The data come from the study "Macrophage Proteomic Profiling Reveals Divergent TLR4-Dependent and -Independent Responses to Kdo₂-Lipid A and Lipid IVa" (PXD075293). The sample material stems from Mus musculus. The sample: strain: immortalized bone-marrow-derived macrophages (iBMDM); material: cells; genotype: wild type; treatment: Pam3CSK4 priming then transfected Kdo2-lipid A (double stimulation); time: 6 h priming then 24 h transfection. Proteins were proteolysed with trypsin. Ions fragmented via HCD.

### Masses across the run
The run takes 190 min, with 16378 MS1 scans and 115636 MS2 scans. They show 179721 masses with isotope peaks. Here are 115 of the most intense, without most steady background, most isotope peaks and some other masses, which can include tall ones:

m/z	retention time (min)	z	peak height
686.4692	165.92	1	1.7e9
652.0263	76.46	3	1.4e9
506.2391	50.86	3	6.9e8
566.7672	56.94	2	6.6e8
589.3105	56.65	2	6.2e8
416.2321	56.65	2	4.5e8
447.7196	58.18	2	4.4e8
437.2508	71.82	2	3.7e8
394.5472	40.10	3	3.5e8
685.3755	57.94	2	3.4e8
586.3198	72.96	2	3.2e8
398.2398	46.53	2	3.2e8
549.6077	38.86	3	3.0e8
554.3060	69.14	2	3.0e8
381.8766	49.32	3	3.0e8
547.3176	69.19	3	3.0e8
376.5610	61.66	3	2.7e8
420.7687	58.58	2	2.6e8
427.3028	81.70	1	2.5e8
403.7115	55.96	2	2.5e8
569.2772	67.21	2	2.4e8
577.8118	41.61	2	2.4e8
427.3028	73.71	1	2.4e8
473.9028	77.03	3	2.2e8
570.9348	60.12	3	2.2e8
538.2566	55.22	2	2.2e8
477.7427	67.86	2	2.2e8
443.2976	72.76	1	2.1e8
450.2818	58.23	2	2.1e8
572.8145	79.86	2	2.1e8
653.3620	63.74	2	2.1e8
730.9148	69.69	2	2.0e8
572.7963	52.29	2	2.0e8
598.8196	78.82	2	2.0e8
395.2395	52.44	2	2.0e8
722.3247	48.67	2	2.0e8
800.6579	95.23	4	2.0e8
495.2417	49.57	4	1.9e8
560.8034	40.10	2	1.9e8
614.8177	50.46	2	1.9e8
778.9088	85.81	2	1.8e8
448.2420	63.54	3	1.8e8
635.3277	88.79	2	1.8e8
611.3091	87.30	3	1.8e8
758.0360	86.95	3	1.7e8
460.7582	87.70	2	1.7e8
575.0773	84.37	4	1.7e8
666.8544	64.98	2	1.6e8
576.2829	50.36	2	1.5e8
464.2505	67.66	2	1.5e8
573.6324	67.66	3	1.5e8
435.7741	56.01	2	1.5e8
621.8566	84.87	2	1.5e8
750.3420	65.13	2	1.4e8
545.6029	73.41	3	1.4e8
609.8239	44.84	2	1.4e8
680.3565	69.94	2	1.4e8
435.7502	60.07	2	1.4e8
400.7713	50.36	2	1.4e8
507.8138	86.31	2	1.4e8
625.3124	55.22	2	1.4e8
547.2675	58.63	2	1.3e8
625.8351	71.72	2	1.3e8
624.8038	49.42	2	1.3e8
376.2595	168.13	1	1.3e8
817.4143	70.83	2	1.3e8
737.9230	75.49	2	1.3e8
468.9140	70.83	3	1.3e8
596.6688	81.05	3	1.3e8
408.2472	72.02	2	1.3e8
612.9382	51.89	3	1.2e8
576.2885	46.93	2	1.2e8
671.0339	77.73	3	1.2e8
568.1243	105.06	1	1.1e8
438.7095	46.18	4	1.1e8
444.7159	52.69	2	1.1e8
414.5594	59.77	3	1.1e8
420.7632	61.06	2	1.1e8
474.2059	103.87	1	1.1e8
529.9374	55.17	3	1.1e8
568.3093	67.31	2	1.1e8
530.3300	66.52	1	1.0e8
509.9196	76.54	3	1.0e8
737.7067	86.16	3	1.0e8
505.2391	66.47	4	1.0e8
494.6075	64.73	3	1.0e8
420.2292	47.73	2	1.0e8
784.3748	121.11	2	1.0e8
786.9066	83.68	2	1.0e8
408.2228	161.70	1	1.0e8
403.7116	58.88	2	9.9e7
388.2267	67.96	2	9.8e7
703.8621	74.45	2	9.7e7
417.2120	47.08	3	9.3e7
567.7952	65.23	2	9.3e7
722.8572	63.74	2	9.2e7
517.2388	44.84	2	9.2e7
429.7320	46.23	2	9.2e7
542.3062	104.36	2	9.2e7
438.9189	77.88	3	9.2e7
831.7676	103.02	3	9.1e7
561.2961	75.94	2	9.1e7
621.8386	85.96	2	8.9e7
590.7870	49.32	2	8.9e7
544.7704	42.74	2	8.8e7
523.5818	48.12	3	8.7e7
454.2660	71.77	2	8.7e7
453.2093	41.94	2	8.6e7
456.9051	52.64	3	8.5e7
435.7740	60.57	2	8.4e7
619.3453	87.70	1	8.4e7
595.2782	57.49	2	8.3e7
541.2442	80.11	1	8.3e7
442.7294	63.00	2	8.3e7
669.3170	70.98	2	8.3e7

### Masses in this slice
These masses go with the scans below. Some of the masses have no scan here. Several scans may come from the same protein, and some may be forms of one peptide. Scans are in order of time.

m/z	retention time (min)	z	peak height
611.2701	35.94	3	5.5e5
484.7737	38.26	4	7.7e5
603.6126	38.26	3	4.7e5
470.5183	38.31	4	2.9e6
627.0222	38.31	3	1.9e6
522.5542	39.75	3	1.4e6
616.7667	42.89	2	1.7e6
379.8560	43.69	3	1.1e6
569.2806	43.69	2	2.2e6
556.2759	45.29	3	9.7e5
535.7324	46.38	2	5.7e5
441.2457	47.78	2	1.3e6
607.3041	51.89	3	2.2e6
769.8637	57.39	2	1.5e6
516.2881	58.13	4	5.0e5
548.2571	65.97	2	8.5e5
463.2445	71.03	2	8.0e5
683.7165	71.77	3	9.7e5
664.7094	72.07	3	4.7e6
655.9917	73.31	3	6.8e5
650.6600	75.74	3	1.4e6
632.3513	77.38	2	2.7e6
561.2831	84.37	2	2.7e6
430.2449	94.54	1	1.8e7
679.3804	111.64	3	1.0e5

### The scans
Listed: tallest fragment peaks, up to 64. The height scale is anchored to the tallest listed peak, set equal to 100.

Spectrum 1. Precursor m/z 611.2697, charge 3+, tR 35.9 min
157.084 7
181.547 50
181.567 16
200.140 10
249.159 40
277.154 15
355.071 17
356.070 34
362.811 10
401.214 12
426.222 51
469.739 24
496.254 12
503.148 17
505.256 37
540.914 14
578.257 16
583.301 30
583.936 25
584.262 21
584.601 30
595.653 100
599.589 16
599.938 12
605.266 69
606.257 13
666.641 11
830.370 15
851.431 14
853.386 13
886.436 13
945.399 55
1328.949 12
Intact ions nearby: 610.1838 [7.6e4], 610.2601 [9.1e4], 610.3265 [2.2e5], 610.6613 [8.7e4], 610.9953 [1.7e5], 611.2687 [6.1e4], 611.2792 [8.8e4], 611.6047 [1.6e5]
Candidates: {"QDEM(+15.99)M(+15.99)GVASPGHGVQEK": "very likely, 90%"}
Fragment matches:
426.222	y8(2+)
469.739	y9(2+)
496.254	y10-H2O(2+)
503.148	b4-NH3
505.256	y10(2+)
583.301	y12(2+)
605.266	precursor-H2O(3+)
851.431	y8

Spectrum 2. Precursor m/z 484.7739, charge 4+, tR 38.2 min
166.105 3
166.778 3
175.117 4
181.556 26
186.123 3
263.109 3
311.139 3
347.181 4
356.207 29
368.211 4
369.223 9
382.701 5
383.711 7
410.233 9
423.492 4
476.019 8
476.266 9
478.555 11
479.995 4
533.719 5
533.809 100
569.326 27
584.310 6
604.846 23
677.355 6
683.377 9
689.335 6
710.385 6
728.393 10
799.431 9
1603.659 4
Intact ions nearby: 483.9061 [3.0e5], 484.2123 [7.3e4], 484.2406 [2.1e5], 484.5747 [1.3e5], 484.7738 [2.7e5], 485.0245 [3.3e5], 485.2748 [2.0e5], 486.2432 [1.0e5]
Candidates: {"(+57.02)-KPLGSSTAAPQRPIATQR": "long shot, 25%", "K(+57.02)PLGSSTAAPQRPIATQR": "long shot, 15%"}
Fragment matches under the best match:
175.117	y1
186.123	b1
356.207	y9(3+)
533.809	y9(2+)
569.326	y10(2+)
604.846	y11(2+)
710.385	b7-H2O
728.393	b7
799.431	b8

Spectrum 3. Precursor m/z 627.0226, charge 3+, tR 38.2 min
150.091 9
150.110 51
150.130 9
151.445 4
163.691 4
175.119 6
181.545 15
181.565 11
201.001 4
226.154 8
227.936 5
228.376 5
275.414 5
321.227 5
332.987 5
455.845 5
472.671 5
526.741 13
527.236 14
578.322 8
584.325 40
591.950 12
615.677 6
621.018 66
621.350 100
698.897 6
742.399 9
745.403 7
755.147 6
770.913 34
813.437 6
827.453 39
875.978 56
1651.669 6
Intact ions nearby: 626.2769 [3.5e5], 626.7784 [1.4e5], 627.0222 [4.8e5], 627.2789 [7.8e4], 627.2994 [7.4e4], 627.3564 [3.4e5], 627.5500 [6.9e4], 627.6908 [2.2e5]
Candidates: {"KPLGSSTAAPQRPIATQR": "very likely, 90%"}
Fragment matches:
175.119	y1
226.154	b2
321.227	b3-H2O
584.325	y17(3+)
621.018	precursor-H2O(3+)
621.350	precursor-NH3(3+)
698.897	y13(2+)
742.399	b8
770.913	y15(2+)
813.437	b9
827.453	y16(2+)
875.978	y17(2+)

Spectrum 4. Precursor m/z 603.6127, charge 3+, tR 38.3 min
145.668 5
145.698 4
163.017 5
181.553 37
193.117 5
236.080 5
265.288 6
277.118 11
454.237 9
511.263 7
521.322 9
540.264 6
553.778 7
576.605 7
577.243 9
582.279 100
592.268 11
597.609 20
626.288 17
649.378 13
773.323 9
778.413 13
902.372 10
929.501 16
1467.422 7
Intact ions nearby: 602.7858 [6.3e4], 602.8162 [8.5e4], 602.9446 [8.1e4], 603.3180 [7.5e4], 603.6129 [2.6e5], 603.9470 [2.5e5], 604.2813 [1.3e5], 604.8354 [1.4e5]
Candidates: {"(+57.02)-RPAEDM(+15.99)EEEQAFKR": "toss-up, 55%", "RPAE(+57.02)DM(+15.99)EEEQAFKR": "long shot, 15%"}
Fragment matches under the best match:
454.237	y7(2+)
511.263	b4
521.322	y4
582.279	precursor-CH4SO(3+)
592.268	y9(2+)
597.609	precursor-H2O(3+)
626.288	b5
649.378	y5
773.323	b6
778.413	y6
902.372	b7

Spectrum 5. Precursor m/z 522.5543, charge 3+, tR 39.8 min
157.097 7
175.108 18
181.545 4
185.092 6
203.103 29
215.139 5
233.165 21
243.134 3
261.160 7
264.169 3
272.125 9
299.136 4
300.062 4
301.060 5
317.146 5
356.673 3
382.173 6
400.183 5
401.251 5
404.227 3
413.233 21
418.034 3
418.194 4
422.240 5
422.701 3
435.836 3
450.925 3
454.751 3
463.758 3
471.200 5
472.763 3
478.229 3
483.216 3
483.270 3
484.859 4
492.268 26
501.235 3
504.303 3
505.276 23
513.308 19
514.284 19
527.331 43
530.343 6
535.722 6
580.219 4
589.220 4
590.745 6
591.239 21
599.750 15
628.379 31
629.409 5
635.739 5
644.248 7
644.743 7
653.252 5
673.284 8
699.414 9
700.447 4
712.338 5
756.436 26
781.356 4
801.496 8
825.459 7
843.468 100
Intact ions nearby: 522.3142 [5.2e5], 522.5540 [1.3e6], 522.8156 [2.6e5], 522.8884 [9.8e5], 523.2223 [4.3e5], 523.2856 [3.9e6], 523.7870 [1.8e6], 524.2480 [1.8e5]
Candidates: no reliable match

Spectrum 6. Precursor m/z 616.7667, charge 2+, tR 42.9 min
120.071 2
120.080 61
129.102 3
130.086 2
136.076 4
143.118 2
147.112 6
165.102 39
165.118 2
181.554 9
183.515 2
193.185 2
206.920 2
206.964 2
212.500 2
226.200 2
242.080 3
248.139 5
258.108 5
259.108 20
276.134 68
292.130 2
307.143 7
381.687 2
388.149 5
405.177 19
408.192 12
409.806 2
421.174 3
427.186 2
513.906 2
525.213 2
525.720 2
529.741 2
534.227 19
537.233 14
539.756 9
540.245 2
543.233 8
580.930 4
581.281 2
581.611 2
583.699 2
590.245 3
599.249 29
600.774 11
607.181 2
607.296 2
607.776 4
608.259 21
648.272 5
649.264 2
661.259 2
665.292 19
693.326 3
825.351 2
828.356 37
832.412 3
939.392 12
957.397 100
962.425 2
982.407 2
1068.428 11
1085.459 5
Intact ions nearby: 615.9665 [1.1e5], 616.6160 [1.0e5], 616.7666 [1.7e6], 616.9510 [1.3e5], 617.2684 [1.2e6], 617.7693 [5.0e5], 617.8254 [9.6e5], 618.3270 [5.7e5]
Candidates: {"FQEYQETC(+57.02)K": "near certain, 99%"}
Fragment matches:
120.080	F immonium
129.102	y1-H2O
130.086	y1-NH3
136.076	Y immonium
147.112	y1
248.139	a2
258.108	int(QE)
259.108	b2-NH3
276.134	b2
292.130	int(YQ)
307.143	y2
388.149	b3-NH3
405.177	b3
408.192	y3
421.174	int(QEY)
534.227	y8-H2O(2+)
537.233	y4
543.233	y8(2+)
608.259	precursor-NH3(2+)
648.272	y5-NH3
665.292	y5
828.356	y6
939.392	y7-H2O
957.397	y7
1085.459	y8

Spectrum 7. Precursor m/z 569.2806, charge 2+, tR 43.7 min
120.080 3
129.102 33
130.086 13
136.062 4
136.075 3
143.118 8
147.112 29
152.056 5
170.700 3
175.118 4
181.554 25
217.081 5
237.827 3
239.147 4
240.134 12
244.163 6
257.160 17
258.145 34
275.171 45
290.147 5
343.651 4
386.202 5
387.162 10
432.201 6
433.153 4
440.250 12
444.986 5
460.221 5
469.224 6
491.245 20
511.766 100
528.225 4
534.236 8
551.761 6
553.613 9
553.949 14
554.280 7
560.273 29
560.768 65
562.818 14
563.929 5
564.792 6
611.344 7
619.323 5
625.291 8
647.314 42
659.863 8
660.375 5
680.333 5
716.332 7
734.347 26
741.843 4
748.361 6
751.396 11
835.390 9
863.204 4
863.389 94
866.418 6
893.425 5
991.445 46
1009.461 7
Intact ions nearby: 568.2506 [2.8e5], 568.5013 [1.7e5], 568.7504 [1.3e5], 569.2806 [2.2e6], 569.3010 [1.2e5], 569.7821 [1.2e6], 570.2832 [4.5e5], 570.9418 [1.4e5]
Candidates: {"DRDFISEQK": "near certain, 99%"}
Fragment matches:
120.080	F immonium
129.102	y1-H2O
130.086	y1-NH3
147.112	y1
217.081	int(SE)
257.160	y2-H2O
258.145	y2-NH3
275.171	y2
386.202	y3-H2O
387.162	b3
432.201	b7(2+)
491.245	y4
511.766	y8(2+)
534.236	b4
560.273	precursor-H2O(2+)
560.768	precursor-NH3(2+)
619.323	a5
647.314	b5
716.332	b6-H2O
734.347	b6
751.396	y6
835.390	a7
863.389	b7
866.418	y7
991.445	b8

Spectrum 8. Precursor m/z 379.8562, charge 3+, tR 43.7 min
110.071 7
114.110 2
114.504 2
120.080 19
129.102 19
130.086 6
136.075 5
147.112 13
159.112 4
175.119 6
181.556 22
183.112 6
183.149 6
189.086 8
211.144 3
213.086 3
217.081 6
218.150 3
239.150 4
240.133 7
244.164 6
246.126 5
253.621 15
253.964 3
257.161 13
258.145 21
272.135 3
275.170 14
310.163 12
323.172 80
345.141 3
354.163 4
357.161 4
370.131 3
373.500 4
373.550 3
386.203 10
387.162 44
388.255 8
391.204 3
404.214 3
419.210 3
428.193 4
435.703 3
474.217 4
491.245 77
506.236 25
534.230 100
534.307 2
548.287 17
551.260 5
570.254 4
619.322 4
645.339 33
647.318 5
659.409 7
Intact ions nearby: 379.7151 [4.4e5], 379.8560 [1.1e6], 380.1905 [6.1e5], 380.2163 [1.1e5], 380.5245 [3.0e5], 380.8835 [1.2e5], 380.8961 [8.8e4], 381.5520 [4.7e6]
Same neutral mass as scan 7, at another charge and at about the same time. Recurring here: that scan's b3, b4, b5, y1, y2 and y4.
Candidates: {"DRDFISEQK": "near certain, 99%"}
Fragment matches:
120.080	F immonium
129.102	y1-H2O
130.086	y1-NH3
147.112	y1
189.086	int(SE-CO)
217.081	int(SE)
246.126	y4(2+)
257.161	y2-H2O
258.145	y2-NH3
272.135	b2
275.170	y2
345.141	int(SEQ)
370.131	b3-NH3
386.203	y3-H2O
387.162	b3
404.214	y3
474.217	y4-NH3
491.245	y4
506.236	a4
534.230	b4
619.322	a5
647.318	b5

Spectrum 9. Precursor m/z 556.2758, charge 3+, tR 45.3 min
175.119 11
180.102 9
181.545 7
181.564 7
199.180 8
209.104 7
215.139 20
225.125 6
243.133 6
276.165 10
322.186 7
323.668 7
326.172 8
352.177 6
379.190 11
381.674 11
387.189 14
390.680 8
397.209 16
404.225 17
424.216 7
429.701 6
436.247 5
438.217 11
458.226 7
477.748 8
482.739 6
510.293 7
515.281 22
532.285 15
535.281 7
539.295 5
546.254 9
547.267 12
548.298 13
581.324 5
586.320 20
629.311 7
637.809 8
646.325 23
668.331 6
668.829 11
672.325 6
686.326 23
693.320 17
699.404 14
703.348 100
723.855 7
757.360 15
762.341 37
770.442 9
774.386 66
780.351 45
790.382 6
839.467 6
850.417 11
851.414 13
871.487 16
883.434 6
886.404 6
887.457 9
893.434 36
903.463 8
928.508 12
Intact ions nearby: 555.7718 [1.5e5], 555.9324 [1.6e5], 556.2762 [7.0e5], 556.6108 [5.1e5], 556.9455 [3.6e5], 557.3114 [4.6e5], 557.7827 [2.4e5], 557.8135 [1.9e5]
Candidates: {"KENSSFSLAGNQQTR": "near certain, 99%"}
Fragment matches:
175.119	y1
276.165	y2
323.668	y5(2+)
352.177	y6(2+)
381.674	b7-H2O(2+)
390.680	b7(2+)
404.225	y3
438.217	b8-H2O(2+)
482.739	b9(2+)
532.285	y4
546.254	b5
646.325	y5
686.326	y6-NH3
693.320	b6
703.348	y6
757.360	y7-NH3
762.341	b7-H2O
774.386	y7
780.351	b7
893.434	b8

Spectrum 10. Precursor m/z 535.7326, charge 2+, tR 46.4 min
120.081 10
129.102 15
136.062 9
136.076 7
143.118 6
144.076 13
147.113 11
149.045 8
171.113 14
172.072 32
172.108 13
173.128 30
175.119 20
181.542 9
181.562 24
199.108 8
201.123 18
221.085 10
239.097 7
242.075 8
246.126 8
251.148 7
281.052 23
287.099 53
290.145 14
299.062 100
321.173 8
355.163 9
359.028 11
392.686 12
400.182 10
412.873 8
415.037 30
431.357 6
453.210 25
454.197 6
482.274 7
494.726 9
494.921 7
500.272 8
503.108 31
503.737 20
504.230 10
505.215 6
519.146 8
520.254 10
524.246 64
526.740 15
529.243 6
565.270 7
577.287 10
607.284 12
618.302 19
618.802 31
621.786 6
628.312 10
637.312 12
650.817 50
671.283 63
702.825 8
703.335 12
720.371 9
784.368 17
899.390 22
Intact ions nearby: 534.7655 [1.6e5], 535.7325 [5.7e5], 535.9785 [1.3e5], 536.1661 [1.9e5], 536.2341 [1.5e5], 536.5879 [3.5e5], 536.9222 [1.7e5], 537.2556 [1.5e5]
Candidates: {"(+57.02)-GGDLM(+15.99)AYDR": "likely, 75%"}
Fragment matches:
136.076	Y immonium
144.076	a2
172.072	b2
175.119	y1
287.099	b3
290.145	y2
392.686	y6(2+)
400.182	b4
453.210	y3
524.246	y4
607.284	y5-CH4SO
671.283	y5
720.371	y6-CH4SO
784.368	y6
899.390	y7

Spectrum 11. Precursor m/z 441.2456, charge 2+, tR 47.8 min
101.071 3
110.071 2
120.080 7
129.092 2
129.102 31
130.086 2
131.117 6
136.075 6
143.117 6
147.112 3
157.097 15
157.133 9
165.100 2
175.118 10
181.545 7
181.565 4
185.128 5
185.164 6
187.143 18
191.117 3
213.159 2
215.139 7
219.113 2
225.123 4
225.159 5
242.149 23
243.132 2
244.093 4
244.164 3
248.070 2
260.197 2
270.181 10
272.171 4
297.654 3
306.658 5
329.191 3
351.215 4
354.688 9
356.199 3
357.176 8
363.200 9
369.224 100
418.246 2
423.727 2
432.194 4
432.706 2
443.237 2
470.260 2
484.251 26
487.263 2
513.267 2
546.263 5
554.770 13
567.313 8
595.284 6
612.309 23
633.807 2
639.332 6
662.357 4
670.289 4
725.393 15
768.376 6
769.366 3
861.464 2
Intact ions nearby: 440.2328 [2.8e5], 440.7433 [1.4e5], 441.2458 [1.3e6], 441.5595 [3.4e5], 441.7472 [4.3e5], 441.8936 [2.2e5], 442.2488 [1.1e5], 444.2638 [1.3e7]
Candidates: {"GVLQDPPR": "near certain, 99%"}
Fragment matches:
101.071	Q immonium
129.102	a2
157.097	b2
175.118	y1
185.164	int(VL-CO)
213.159	int(VL)
242.149	int(LQ)
244.093	int(QD)
270.181	b3
272.171	y2
297.654	y5-H2O(2+)
306.658	y5(2+)
351.215	y3-H2O
354.688	y6-NH3(2+)
357.176	int(LQD)
363.200	y6(2+)
369.224	y3
484.251	y4
513.267	b5
595.284	y5-NH3
612.309	y5
725.393	y6

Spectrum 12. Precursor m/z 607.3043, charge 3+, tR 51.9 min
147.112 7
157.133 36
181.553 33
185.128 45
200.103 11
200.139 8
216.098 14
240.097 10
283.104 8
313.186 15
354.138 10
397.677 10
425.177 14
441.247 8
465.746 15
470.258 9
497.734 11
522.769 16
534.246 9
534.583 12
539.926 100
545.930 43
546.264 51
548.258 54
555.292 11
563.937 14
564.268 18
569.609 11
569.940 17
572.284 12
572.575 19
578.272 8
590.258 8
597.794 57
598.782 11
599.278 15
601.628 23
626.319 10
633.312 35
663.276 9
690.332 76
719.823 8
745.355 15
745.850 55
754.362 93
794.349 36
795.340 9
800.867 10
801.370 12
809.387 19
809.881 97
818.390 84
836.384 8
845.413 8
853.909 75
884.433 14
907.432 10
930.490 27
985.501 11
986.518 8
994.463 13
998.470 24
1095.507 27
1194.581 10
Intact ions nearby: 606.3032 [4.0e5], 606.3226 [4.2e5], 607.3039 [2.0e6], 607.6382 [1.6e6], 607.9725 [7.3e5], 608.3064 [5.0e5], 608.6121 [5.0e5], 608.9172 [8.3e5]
Candidates: {"LAQQNAVTSLSEDC(+57.02)KR": "near certain, 99%"}
Fragment matches:
157.133	a2
185.128	b2
200.103	int(AQ)
313.186	b3
397.677	y6(2+)
441.247	b4
497.734	y8(2+)
545.930	y14(3+)
546.264	y14(3+) isotope
548.258	y9(2+)
555.292	b5
569.609	y15(3+)
569.940	y15(3+) isotope
578.272	y4
597.794	y10(2+)
601.628	precursor-NH3(3+)
626.319	b6
633.312	y11(2+)
690.332	y12(2+)
745.355	y13-H2O(2+)
745.850	y13-NH3(2+)
754.362	y13(2+)
794.349	y6
809.387	y14-H2O(2+)
809.881	y14-NH3(2+)
818.390	y14(2+)
853.909	y15(2+)
907.432	y7
994.463	y8
1095.507	y9
1194.581	y10

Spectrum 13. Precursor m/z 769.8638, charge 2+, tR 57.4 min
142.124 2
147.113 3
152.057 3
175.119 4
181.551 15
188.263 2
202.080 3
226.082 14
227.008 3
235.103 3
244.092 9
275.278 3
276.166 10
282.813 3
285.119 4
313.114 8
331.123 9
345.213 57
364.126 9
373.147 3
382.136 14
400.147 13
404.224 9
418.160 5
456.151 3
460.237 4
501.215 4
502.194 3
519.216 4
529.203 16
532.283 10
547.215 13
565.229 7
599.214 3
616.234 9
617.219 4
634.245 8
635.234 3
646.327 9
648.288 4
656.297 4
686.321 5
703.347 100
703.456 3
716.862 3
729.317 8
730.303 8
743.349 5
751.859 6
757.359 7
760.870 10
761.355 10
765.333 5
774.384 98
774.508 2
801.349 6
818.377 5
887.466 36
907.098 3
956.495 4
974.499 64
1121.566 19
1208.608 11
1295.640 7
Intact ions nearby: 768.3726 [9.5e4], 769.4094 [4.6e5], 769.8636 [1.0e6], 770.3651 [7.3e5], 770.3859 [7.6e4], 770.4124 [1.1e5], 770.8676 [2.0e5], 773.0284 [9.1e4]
Against scan 9, the neutral mass is about 128.09 Da lighter. Shared peaks include that scan's y1, y2, y3, y4, y5, y6 and y7. Moved by the same mass: scan 9's b5 to 418.160 (b4 here), b6 to 565.229 (b5 here), b8 to 765.333 (b7 here).
Candidates: {"ENSSFSLAGNQQTR": "near certain, 99%"}
Fragment matches:
175.119	y1
202.080	int(NS)
226.082	b2-H2O
244.092	b2
276.166	y2
313.114	b3-H2O
331.123	b3
400.147	b4-H2O
404.224	y3
418.160	b4
532.283	y4
547.215	b5-H2O
565.229	b5
634.245	b6-H2O
635.234	b6-NH3
646.327	y5
686.321	y6-NH3
703.347	y6
757.359	y7-NH3
761.355	precursor-NH3(2+)
765.333	b7
774.384	y7
887.466	y8
956.495	y9-H2O
974.499	y9
1121.566	y10
1208.608	y11
1295.640	y12

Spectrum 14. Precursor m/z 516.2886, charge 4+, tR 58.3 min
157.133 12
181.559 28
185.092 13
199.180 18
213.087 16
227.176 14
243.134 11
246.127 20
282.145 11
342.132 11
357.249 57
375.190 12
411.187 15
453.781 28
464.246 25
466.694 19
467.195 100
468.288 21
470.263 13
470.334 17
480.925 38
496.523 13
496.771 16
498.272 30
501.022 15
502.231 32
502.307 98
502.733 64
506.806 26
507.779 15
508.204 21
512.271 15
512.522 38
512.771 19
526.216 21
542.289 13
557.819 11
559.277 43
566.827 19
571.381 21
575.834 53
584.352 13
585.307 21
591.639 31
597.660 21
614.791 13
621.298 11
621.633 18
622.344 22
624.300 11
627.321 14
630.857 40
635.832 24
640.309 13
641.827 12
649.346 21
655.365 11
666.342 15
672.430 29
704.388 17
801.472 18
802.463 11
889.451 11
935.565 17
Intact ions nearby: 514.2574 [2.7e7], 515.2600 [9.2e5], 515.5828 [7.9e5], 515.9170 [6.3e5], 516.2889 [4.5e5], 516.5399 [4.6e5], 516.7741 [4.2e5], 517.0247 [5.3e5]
Candidates: {"ILEPTTFQEPPPKPSRPK": "very likely, 90%"}
Fragment matches:
199.180	a2
227.176	b2
453.781	y8(2+)
502.231	int(FQEP)
502.307	y9(2+)
557.819	y10-H2O(2+)
566.827	y10(2+)
584.352	y5
622.344	y11-NH3(2+)
630.857	y11(2+)
655.365	b6
704.388	y12(2+)

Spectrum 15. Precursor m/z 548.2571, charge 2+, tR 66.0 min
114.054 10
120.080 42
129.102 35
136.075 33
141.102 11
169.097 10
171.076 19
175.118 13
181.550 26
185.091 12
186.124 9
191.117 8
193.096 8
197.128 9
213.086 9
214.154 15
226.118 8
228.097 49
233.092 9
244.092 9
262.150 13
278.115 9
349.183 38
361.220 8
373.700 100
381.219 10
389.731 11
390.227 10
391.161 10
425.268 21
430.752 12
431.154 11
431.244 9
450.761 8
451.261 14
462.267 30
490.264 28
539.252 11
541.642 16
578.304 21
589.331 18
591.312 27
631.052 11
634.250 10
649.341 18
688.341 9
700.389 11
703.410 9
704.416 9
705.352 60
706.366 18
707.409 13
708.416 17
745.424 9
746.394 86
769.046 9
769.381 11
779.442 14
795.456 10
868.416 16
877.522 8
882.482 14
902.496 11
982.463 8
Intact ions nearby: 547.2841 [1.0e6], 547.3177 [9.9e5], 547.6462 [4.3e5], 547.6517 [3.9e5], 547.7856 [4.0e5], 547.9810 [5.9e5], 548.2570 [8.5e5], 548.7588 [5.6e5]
Candidates: {"(+42.01)-AGGYNELSSR": "near certain, 99%"}
Fragment matches:
114.054	b1
136.075	Y immonium
171.076	b2
175.118	y1
228.097	b3
262.150	y2
278.115	int(GGY)
349.183	y3
391.161	b4
462.267	y4
539.252	precursor-H2O(2+)
591.312	y5
634.250	b6
705.352	y6
868.416	y7
982.463	y9

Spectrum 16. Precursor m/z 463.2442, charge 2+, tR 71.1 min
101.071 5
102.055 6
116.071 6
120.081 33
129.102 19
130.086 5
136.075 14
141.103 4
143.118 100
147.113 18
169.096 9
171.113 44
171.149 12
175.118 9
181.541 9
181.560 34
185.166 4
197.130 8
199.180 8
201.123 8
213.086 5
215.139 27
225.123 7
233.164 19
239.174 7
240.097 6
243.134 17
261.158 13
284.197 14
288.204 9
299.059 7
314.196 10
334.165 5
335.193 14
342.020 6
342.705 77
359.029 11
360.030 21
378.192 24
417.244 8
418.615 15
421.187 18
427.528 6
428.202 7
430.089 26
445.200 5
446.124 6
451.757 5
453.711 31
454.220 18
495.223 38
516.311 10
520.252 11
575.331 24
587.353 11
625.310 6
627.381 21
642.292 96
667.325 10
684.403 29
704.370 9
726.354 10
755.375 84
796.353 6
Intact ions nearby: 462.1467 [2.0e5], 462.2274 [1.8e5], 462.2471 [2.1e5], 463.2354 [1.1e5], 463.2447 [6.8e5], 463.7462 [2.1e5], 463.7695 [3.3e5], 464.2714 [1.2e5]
Candidates: {"GLLFC(+57.02)TSK": "very likely, 95%"}
Fragment matches:
120.081	F immonium
129.102	y1-H2O
130.086	y1-NH3
143.118	a2
147.113	y1
171.113	b2
233.164	int(LF-CO)
261.158	int(LF)
284.197	b3
335.193	y3
378.192	y6(2+)
495.223	y4
642.292	y5
755.375	y6

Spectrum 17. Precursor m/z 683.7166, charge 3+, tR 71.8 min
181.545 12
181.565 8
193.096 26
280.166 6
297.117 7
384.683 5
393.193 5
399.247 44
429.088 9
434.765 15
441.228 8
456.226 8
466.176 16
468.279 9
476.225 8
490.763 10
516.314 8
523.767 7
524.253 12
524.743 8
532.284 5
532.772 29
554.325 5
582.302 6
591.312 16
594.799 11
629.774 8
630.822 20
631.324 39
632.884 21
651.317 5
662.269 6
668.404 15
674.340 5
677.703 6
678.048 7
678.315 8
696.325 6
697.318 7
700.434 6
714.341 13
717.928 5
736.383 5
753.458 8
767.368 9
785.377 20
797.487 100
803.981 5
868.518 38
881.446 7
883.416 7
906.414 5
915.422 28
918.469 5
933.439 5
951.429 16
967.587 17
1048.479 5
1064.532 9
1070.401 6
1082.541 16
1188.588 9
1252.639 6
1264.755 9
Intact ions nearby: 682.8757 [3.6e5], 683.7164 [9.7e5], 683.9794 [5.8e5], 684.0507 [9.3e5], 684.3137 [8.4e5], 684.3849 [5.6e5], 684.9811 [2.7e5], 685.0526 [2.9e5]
Candidates: {"QGQETAVAPSLVAPALSK(+57.02)PK": "likely, 65%", "QGQETAVAPSLVAPALSKPK(+57.02)": "long shot, 5%"}
Fragment matches under the best match:
297.117	b3-NH3
399.247	y7(2+)
434.765	y8(2+)
468.279	int(PSLVA)
516.314	y4
554.325	int(PALSK(+57.02))
632.884	y12(2+)
668.404	y13(2+)
677.703	precursor-H2O(3+)
678.048	precursor-NH3(3+)
696.325	b7-H2O
697.318	b7-NH3
700.434	y6
714.341	b7
717.928	y14(2+)
753.458	y15(2+)
767.368	b8-H2O
785.377	b8
797.487	y7
803.981	y16(2+)
868.518	y8
967.587	y9
1064.532	b11-H2O
1082.541	b11
1252.639	b13
1264.755	y12

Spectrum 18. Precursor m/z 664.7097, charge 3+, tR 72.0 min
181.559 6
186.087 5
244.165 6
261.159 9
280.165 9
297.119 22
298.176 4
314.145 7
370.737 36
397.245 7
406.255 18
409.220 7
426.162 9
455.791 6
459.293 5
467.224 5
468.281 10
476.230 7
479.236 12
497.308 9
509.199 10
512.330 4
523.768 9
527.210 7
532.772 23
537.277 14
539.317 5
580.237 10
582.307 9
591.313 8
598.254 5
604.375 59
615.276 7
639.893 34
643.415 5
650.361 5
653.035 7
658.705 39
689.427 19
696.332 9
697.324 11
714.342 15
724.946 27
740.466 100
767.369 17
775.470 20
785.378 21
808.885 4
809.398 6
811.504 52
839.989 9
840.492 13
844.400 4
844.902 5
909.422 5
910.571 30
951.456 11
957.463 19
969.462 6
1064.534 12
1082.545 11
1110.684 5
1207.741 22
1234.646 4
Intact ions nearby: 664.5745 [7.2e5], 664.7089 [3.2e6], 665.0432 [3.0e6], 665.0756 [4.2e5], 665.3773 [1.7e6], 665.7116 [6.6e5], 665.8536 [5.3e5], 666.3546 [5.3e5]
Candidates: {"QGQETAVAPSLVAPALSKPK": "near certain, 99%"}
Fragment matches:
186.087	b2
244.165	y2
280.165	int(PSL-H2O)
297.119	b3-NH3
298.176	int(PSL)
314.145	b3
370.737	y7(2+)
397.245	int(PSLV)
406.255	y8(2+)
426.162	b4-NH3
455.791	y9(2+)
459.293	y4
468.281	int(PSLVA)
497.308	int(PALSK)
512.330	y10(2+)
527.210	b5-NH3
604.375	y12(2+)
615.276	b6
639.893	y13(2+)
643.415	y6
658.705	precursor-H2O(3+)
689.427	y14(2+)
696.332	b7-H2O
714.342	b7
724.946	y15(2+)
740.466	y7
767.369	b8-H2O
775.470	y16(2+)
785.378	b8
811.504	y8
839.989	y17(2+)
840.492	y17(2+) isotope
910.571	y9
951.456	b10-H2O
969.462	b10
1064.534	b11-H2O
1082.545	b11
1110.684	y11
1207.741	y12
1234.646	b13-H2O

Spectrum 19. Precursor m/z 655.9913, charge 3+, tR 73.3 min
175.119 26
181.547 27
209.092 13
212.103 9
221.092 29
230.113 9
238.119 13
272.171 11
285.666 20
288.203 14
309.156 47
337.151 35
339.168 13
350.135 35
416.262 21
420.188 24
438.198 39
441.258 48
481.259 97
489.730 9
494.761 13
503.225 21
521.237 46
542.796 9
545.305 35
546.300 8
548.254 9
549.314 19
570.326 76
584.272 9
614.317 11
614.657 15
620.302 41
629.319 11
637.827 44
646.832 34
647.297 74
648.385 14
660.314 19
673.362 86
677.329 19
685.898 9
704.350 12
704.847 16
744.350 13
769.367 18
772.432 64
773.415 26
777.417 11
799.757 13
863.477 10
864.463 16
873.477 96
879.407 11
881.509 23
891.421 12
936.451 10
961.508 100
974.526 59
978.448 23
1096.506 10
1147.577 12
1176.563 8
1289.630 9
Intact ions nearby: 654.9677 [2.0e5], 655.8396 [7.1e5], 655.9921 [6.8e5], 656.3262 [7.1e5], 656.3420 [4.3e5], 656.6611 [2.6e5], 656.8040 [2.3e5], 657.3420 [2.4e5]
Candidates: none found

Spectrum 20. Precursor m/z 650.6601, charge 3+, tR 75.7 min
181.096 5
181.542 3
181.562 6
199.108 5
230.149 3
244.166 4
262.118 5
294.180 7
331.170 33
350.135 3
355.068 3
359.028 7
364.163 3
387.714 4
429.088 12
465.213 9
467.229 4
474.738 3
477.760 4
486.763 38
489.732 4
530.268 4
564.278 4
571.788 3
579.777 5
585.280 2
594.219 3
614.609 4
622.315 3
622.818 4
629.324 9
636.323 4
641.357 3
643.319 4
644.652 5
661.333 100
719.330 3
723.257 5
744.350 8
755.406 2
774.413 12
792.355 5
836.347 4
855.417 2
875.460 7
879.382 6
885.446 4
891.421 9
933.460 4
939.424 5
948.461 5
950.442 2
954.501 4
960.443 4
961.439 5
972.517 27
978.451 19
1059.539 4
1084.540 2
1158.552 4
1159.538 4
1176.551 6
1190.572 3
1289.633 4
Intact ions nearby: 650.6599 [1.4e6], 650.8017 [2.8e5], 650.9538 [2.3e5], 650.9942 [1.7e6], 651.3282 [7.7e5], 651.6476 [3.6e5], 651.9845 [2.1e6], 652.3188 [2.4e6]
Candidates: {"TKNDAVDFSPTLPVTC(+57.02)GK": "near certain, 99%"}
Fragment matches:
181.096	int(PT-H2O)
199.108	int(PT)
230.149	b2
331.170	y6(2+)
350.135	int(DFS)
364.163	y3
387.714	y7(2+)
465.213	y4
477.760	y9-H2O(2+)
486.763	y9(2+)
489.732	b9(2+)
530.268	y10(2+)
564.278	y5
579.777	b11-H2O(2+)
629.324	b6
636.323	b12-H2O(2+)
643.319	y6-H2O
644.652	precursor-H2O(3+)
661.333	y6
744.350	b7
774.413	y7
875.460	y8
891.421	b8
954.501	y9-H2O
960.443	b9-H2O
961.439	b9-NH3
972.517	y9
978.451	b9
1059.539	y10
1158.552	b11-H2O
1159.538	b11-NH3
1176.551	b11
1289.633	b12

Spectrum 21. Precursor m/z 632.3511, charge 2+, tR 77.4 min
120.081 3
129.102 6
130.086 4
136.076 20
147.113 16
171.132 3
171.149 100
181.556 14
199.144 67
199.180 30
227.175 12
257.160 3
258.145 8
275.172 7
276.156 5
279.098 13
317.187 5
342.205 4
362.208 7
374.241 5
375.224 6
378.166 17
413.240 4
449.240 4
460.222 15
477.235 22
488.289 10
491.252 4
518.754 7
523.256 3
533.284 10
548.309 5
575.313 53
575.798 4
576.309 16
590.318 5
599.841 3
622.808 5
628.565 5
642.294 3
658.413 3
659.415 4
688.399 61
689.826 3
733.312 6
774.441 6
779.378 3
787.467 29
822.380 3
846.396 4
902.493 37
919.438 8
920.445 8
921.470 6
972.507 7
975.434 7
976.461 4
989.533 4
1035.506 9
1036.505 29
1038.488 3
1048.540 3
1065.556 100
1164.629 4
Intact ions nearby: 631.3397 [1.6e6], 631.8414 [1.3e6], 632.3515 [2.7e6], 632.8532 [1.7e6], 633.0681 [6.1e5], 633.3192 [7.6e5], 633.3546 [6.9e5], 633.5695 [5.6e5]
Candidates: {"VVYDVLSNVQK": "near certain, 99%"}
Fragment matches:
129.102	y1-H2O
130.086	y1-NH3
136.076	Y immonium
147.113	y1
171.149	a2
199.144	b2
257.160	y2-H2O
258.145	y2-NH3
275.172	y2
279.098	int(YD)
362.208	b3
374.241	y3
378.166	int(VYD)
449.240	a4
477.235	b4
488.289	y4
491.252	int(YDVL)
533.284	y9(2+)
548.309	a5
575.313	y5
576.309	b5
688.399	y6
787.467	y7
902.493	y8
972.507	b9-NH3
989.533	b9
1048.540	y9-NH3
1065.556	y9
1164.629	y10

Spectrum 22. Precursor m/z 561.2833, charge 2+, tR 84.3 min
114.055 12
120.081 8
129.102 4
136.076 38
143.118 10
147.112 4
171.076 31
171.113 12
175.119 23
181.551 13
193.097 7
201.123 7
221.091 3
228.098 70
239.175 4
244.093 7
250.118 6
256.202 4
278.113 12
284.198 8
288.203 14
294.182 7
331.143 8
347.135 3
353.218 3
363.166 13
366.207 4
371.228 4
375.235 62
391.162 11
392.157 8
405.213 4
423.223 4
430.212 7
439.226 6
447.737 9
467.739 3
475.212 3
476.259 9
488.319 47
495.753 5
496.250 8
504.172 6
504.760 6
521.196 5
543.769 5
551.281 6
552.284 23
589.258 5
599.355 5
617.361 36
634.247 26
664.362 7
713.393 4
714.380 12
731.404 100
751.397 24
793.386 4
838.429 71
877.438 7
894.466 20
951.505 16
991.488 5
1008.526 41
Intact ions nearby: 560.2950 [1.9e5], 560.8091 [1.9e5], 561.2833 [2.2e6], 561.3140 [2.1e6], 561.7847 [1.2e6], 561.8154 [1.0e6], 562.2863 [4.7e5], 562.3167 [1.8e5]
Candidates: {"(+42.01)-AGGYNELSIR": "near certain, 99%"}
Fragment matches:
114.055	b1
136.076	Y immonium
171.076	b2
175.119	y1
193.097	int(GY-CO)
201.123	int(LS)
221.091	int(GY)
228.098	b3
244.093	int(NE)
250.118	int(YN-CO)
278.113	int(YN)
288.203	y2
363.166	a4
366.207	y6(2+)
375.235	y3
391.162	b4
392.157	int(GGYN)
439.226	y7-NH3(2+)
447.737	y7(2+)
467.739	y8-NH3(2+)
488.319	y4
495.753	y9-H2O(2+)
496.250	y9-NH3(2+)
504.760	y9(2+)
599.355	y5-H2O
617.361	y5
634.247	b6
713.393	y6-H2O
714.380	y6-NH3
731.404	y6
877.438	y7-NH3
894.466	y7
991.488	y9-NH3
Probably co-isolated: LGISSLQEFK (2+), giving y1 147.112, b2 171.113, b3 284.198, y2 294.182, b4 371.228, y3 423.223, y4 551.281, y5 664.362, y6 751.397, y7 838.429

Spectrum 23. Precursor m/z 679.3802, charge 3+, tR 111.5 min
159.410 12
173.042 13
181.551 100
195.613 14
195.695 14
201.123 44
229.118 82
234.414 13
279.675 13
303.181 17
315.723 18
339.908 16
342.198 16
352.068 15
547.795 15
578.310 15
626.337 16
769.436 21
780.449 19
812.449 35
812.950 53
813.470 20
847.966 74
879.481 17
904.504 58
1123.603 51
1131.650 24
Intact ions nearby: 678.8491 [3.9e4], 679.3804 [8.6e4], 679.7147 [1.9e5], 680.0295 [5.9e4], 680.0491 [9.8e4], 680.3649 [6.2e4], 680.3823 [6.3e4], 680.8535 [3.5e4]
Candidates: {"VEIASAITKPFPFLM(+15.99)SLR": "very likely, 90%"}
Fragment matches:
201.123	a2
229.118	b2
342.198	b3
626.337	y10(2+)
780.449	y14-CH4SO(2+)
812.449	y14(2+)
812.950	y14(2+) isotope
847.966	y15(2+)
879.481	y7
904.504	y16(2+)
1123.603	y9

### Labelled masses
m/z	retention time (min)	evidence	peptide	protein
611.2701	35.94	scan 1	QDEM(+15.99)M(+15.99)GVASPGHGVQEK	Sp140l2
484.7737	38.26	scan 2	(+57.02)-KPLGSSTAAPQRPIATQR (only a guess)	Mapre1, if the peptide is right
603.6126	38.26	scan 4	(+57.02)-RPAEDM(+15.99)EEEQAFKR (uncertain)	Hnrnpk, if the peptide is right
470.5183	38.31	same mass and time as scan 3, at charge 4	KPLGSSTAAPQRPIATQR	Mapre1
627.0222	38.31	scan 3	KPLGSSTAAPQRPIATQR	Mapre1
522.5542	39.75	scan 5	unknown	-
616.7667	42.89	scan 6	FQEYQETC(+57.02)K	Sp140l2
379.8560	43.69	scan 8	DRDFISEQK	Sp140l2
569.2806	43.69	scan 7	DRDFISEQK	Sp140l2
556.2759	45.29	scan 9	KENSSFSLAGNQQTR	Sp100
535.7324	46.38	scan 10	(+57.02)-GGDLM(+15.99)AYDR (uncertain)	Hnrnpk, if the peptide is right
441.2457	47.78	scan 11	GVLQDPPR	Sp100
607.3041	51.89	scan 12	LAQQNAVTSLSEDC(+57.02)KR	Ptk2b
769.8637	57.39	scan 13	ENSSFSLAGNQQTR	Sp100
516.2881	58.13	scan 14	ILEPTTFQEPPPKPSRPK	Ptk2b
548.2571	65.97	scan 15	(+42.01)-AGGYNELSSR	a variant or close relative of Sp140l2
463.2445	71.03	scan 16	GLLFC(+57.02)TSK	Sp140l2
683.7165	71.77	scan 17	QGQETAVAPSLVAPALSK(+57.02)PK (uncertain)	Mapre1, if the peptide is right
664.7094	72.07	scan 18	QGQETAVAPSLVAPALSKPK	Mapre1
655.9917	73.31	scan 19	unknown	-
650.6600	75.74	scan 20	TKNDAVDFSPTLPVTC(+57.02)GK	Sp140l2
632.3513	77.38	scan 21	VVYDVLSNVQK	Sp140l2
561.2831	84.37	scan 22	(+42.01)-AGGYNELSIR	Sp140l2
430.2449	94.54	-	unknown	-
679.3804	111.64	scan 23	VEIASAITKPFPFLM(+15.99)SLR	Sp140l2

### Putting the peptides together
- Scans 1, 6, 7, 8, 15, 16, 20, 21, 22 and 23: 9 peptides of C130026I21Rik protein (Sp140l2, Q922J2) or of its close relatives.
- Scans 3 and 18: 2 peptides of Microtubule-associated protein RP/EB family member 1 (Mapre1, Q61166). These scans cover residues 131-168 of its 268 residues. Scans 2 and 17 may belong here too.
- Scans 9, 11 and 13: 3 peptides of Nuclear autoantigen Sp-100 (Sp100, O35892). These scans cover residues 244-258 and 456-463 of its 482 residues.
- Scans 12 and 14: 2 peptides of Protein-tyrosine kinase 2-beta (Ptk2b, Q9QVP9). These scans cover residues 704-721 and 959-974 of its 1009 residues.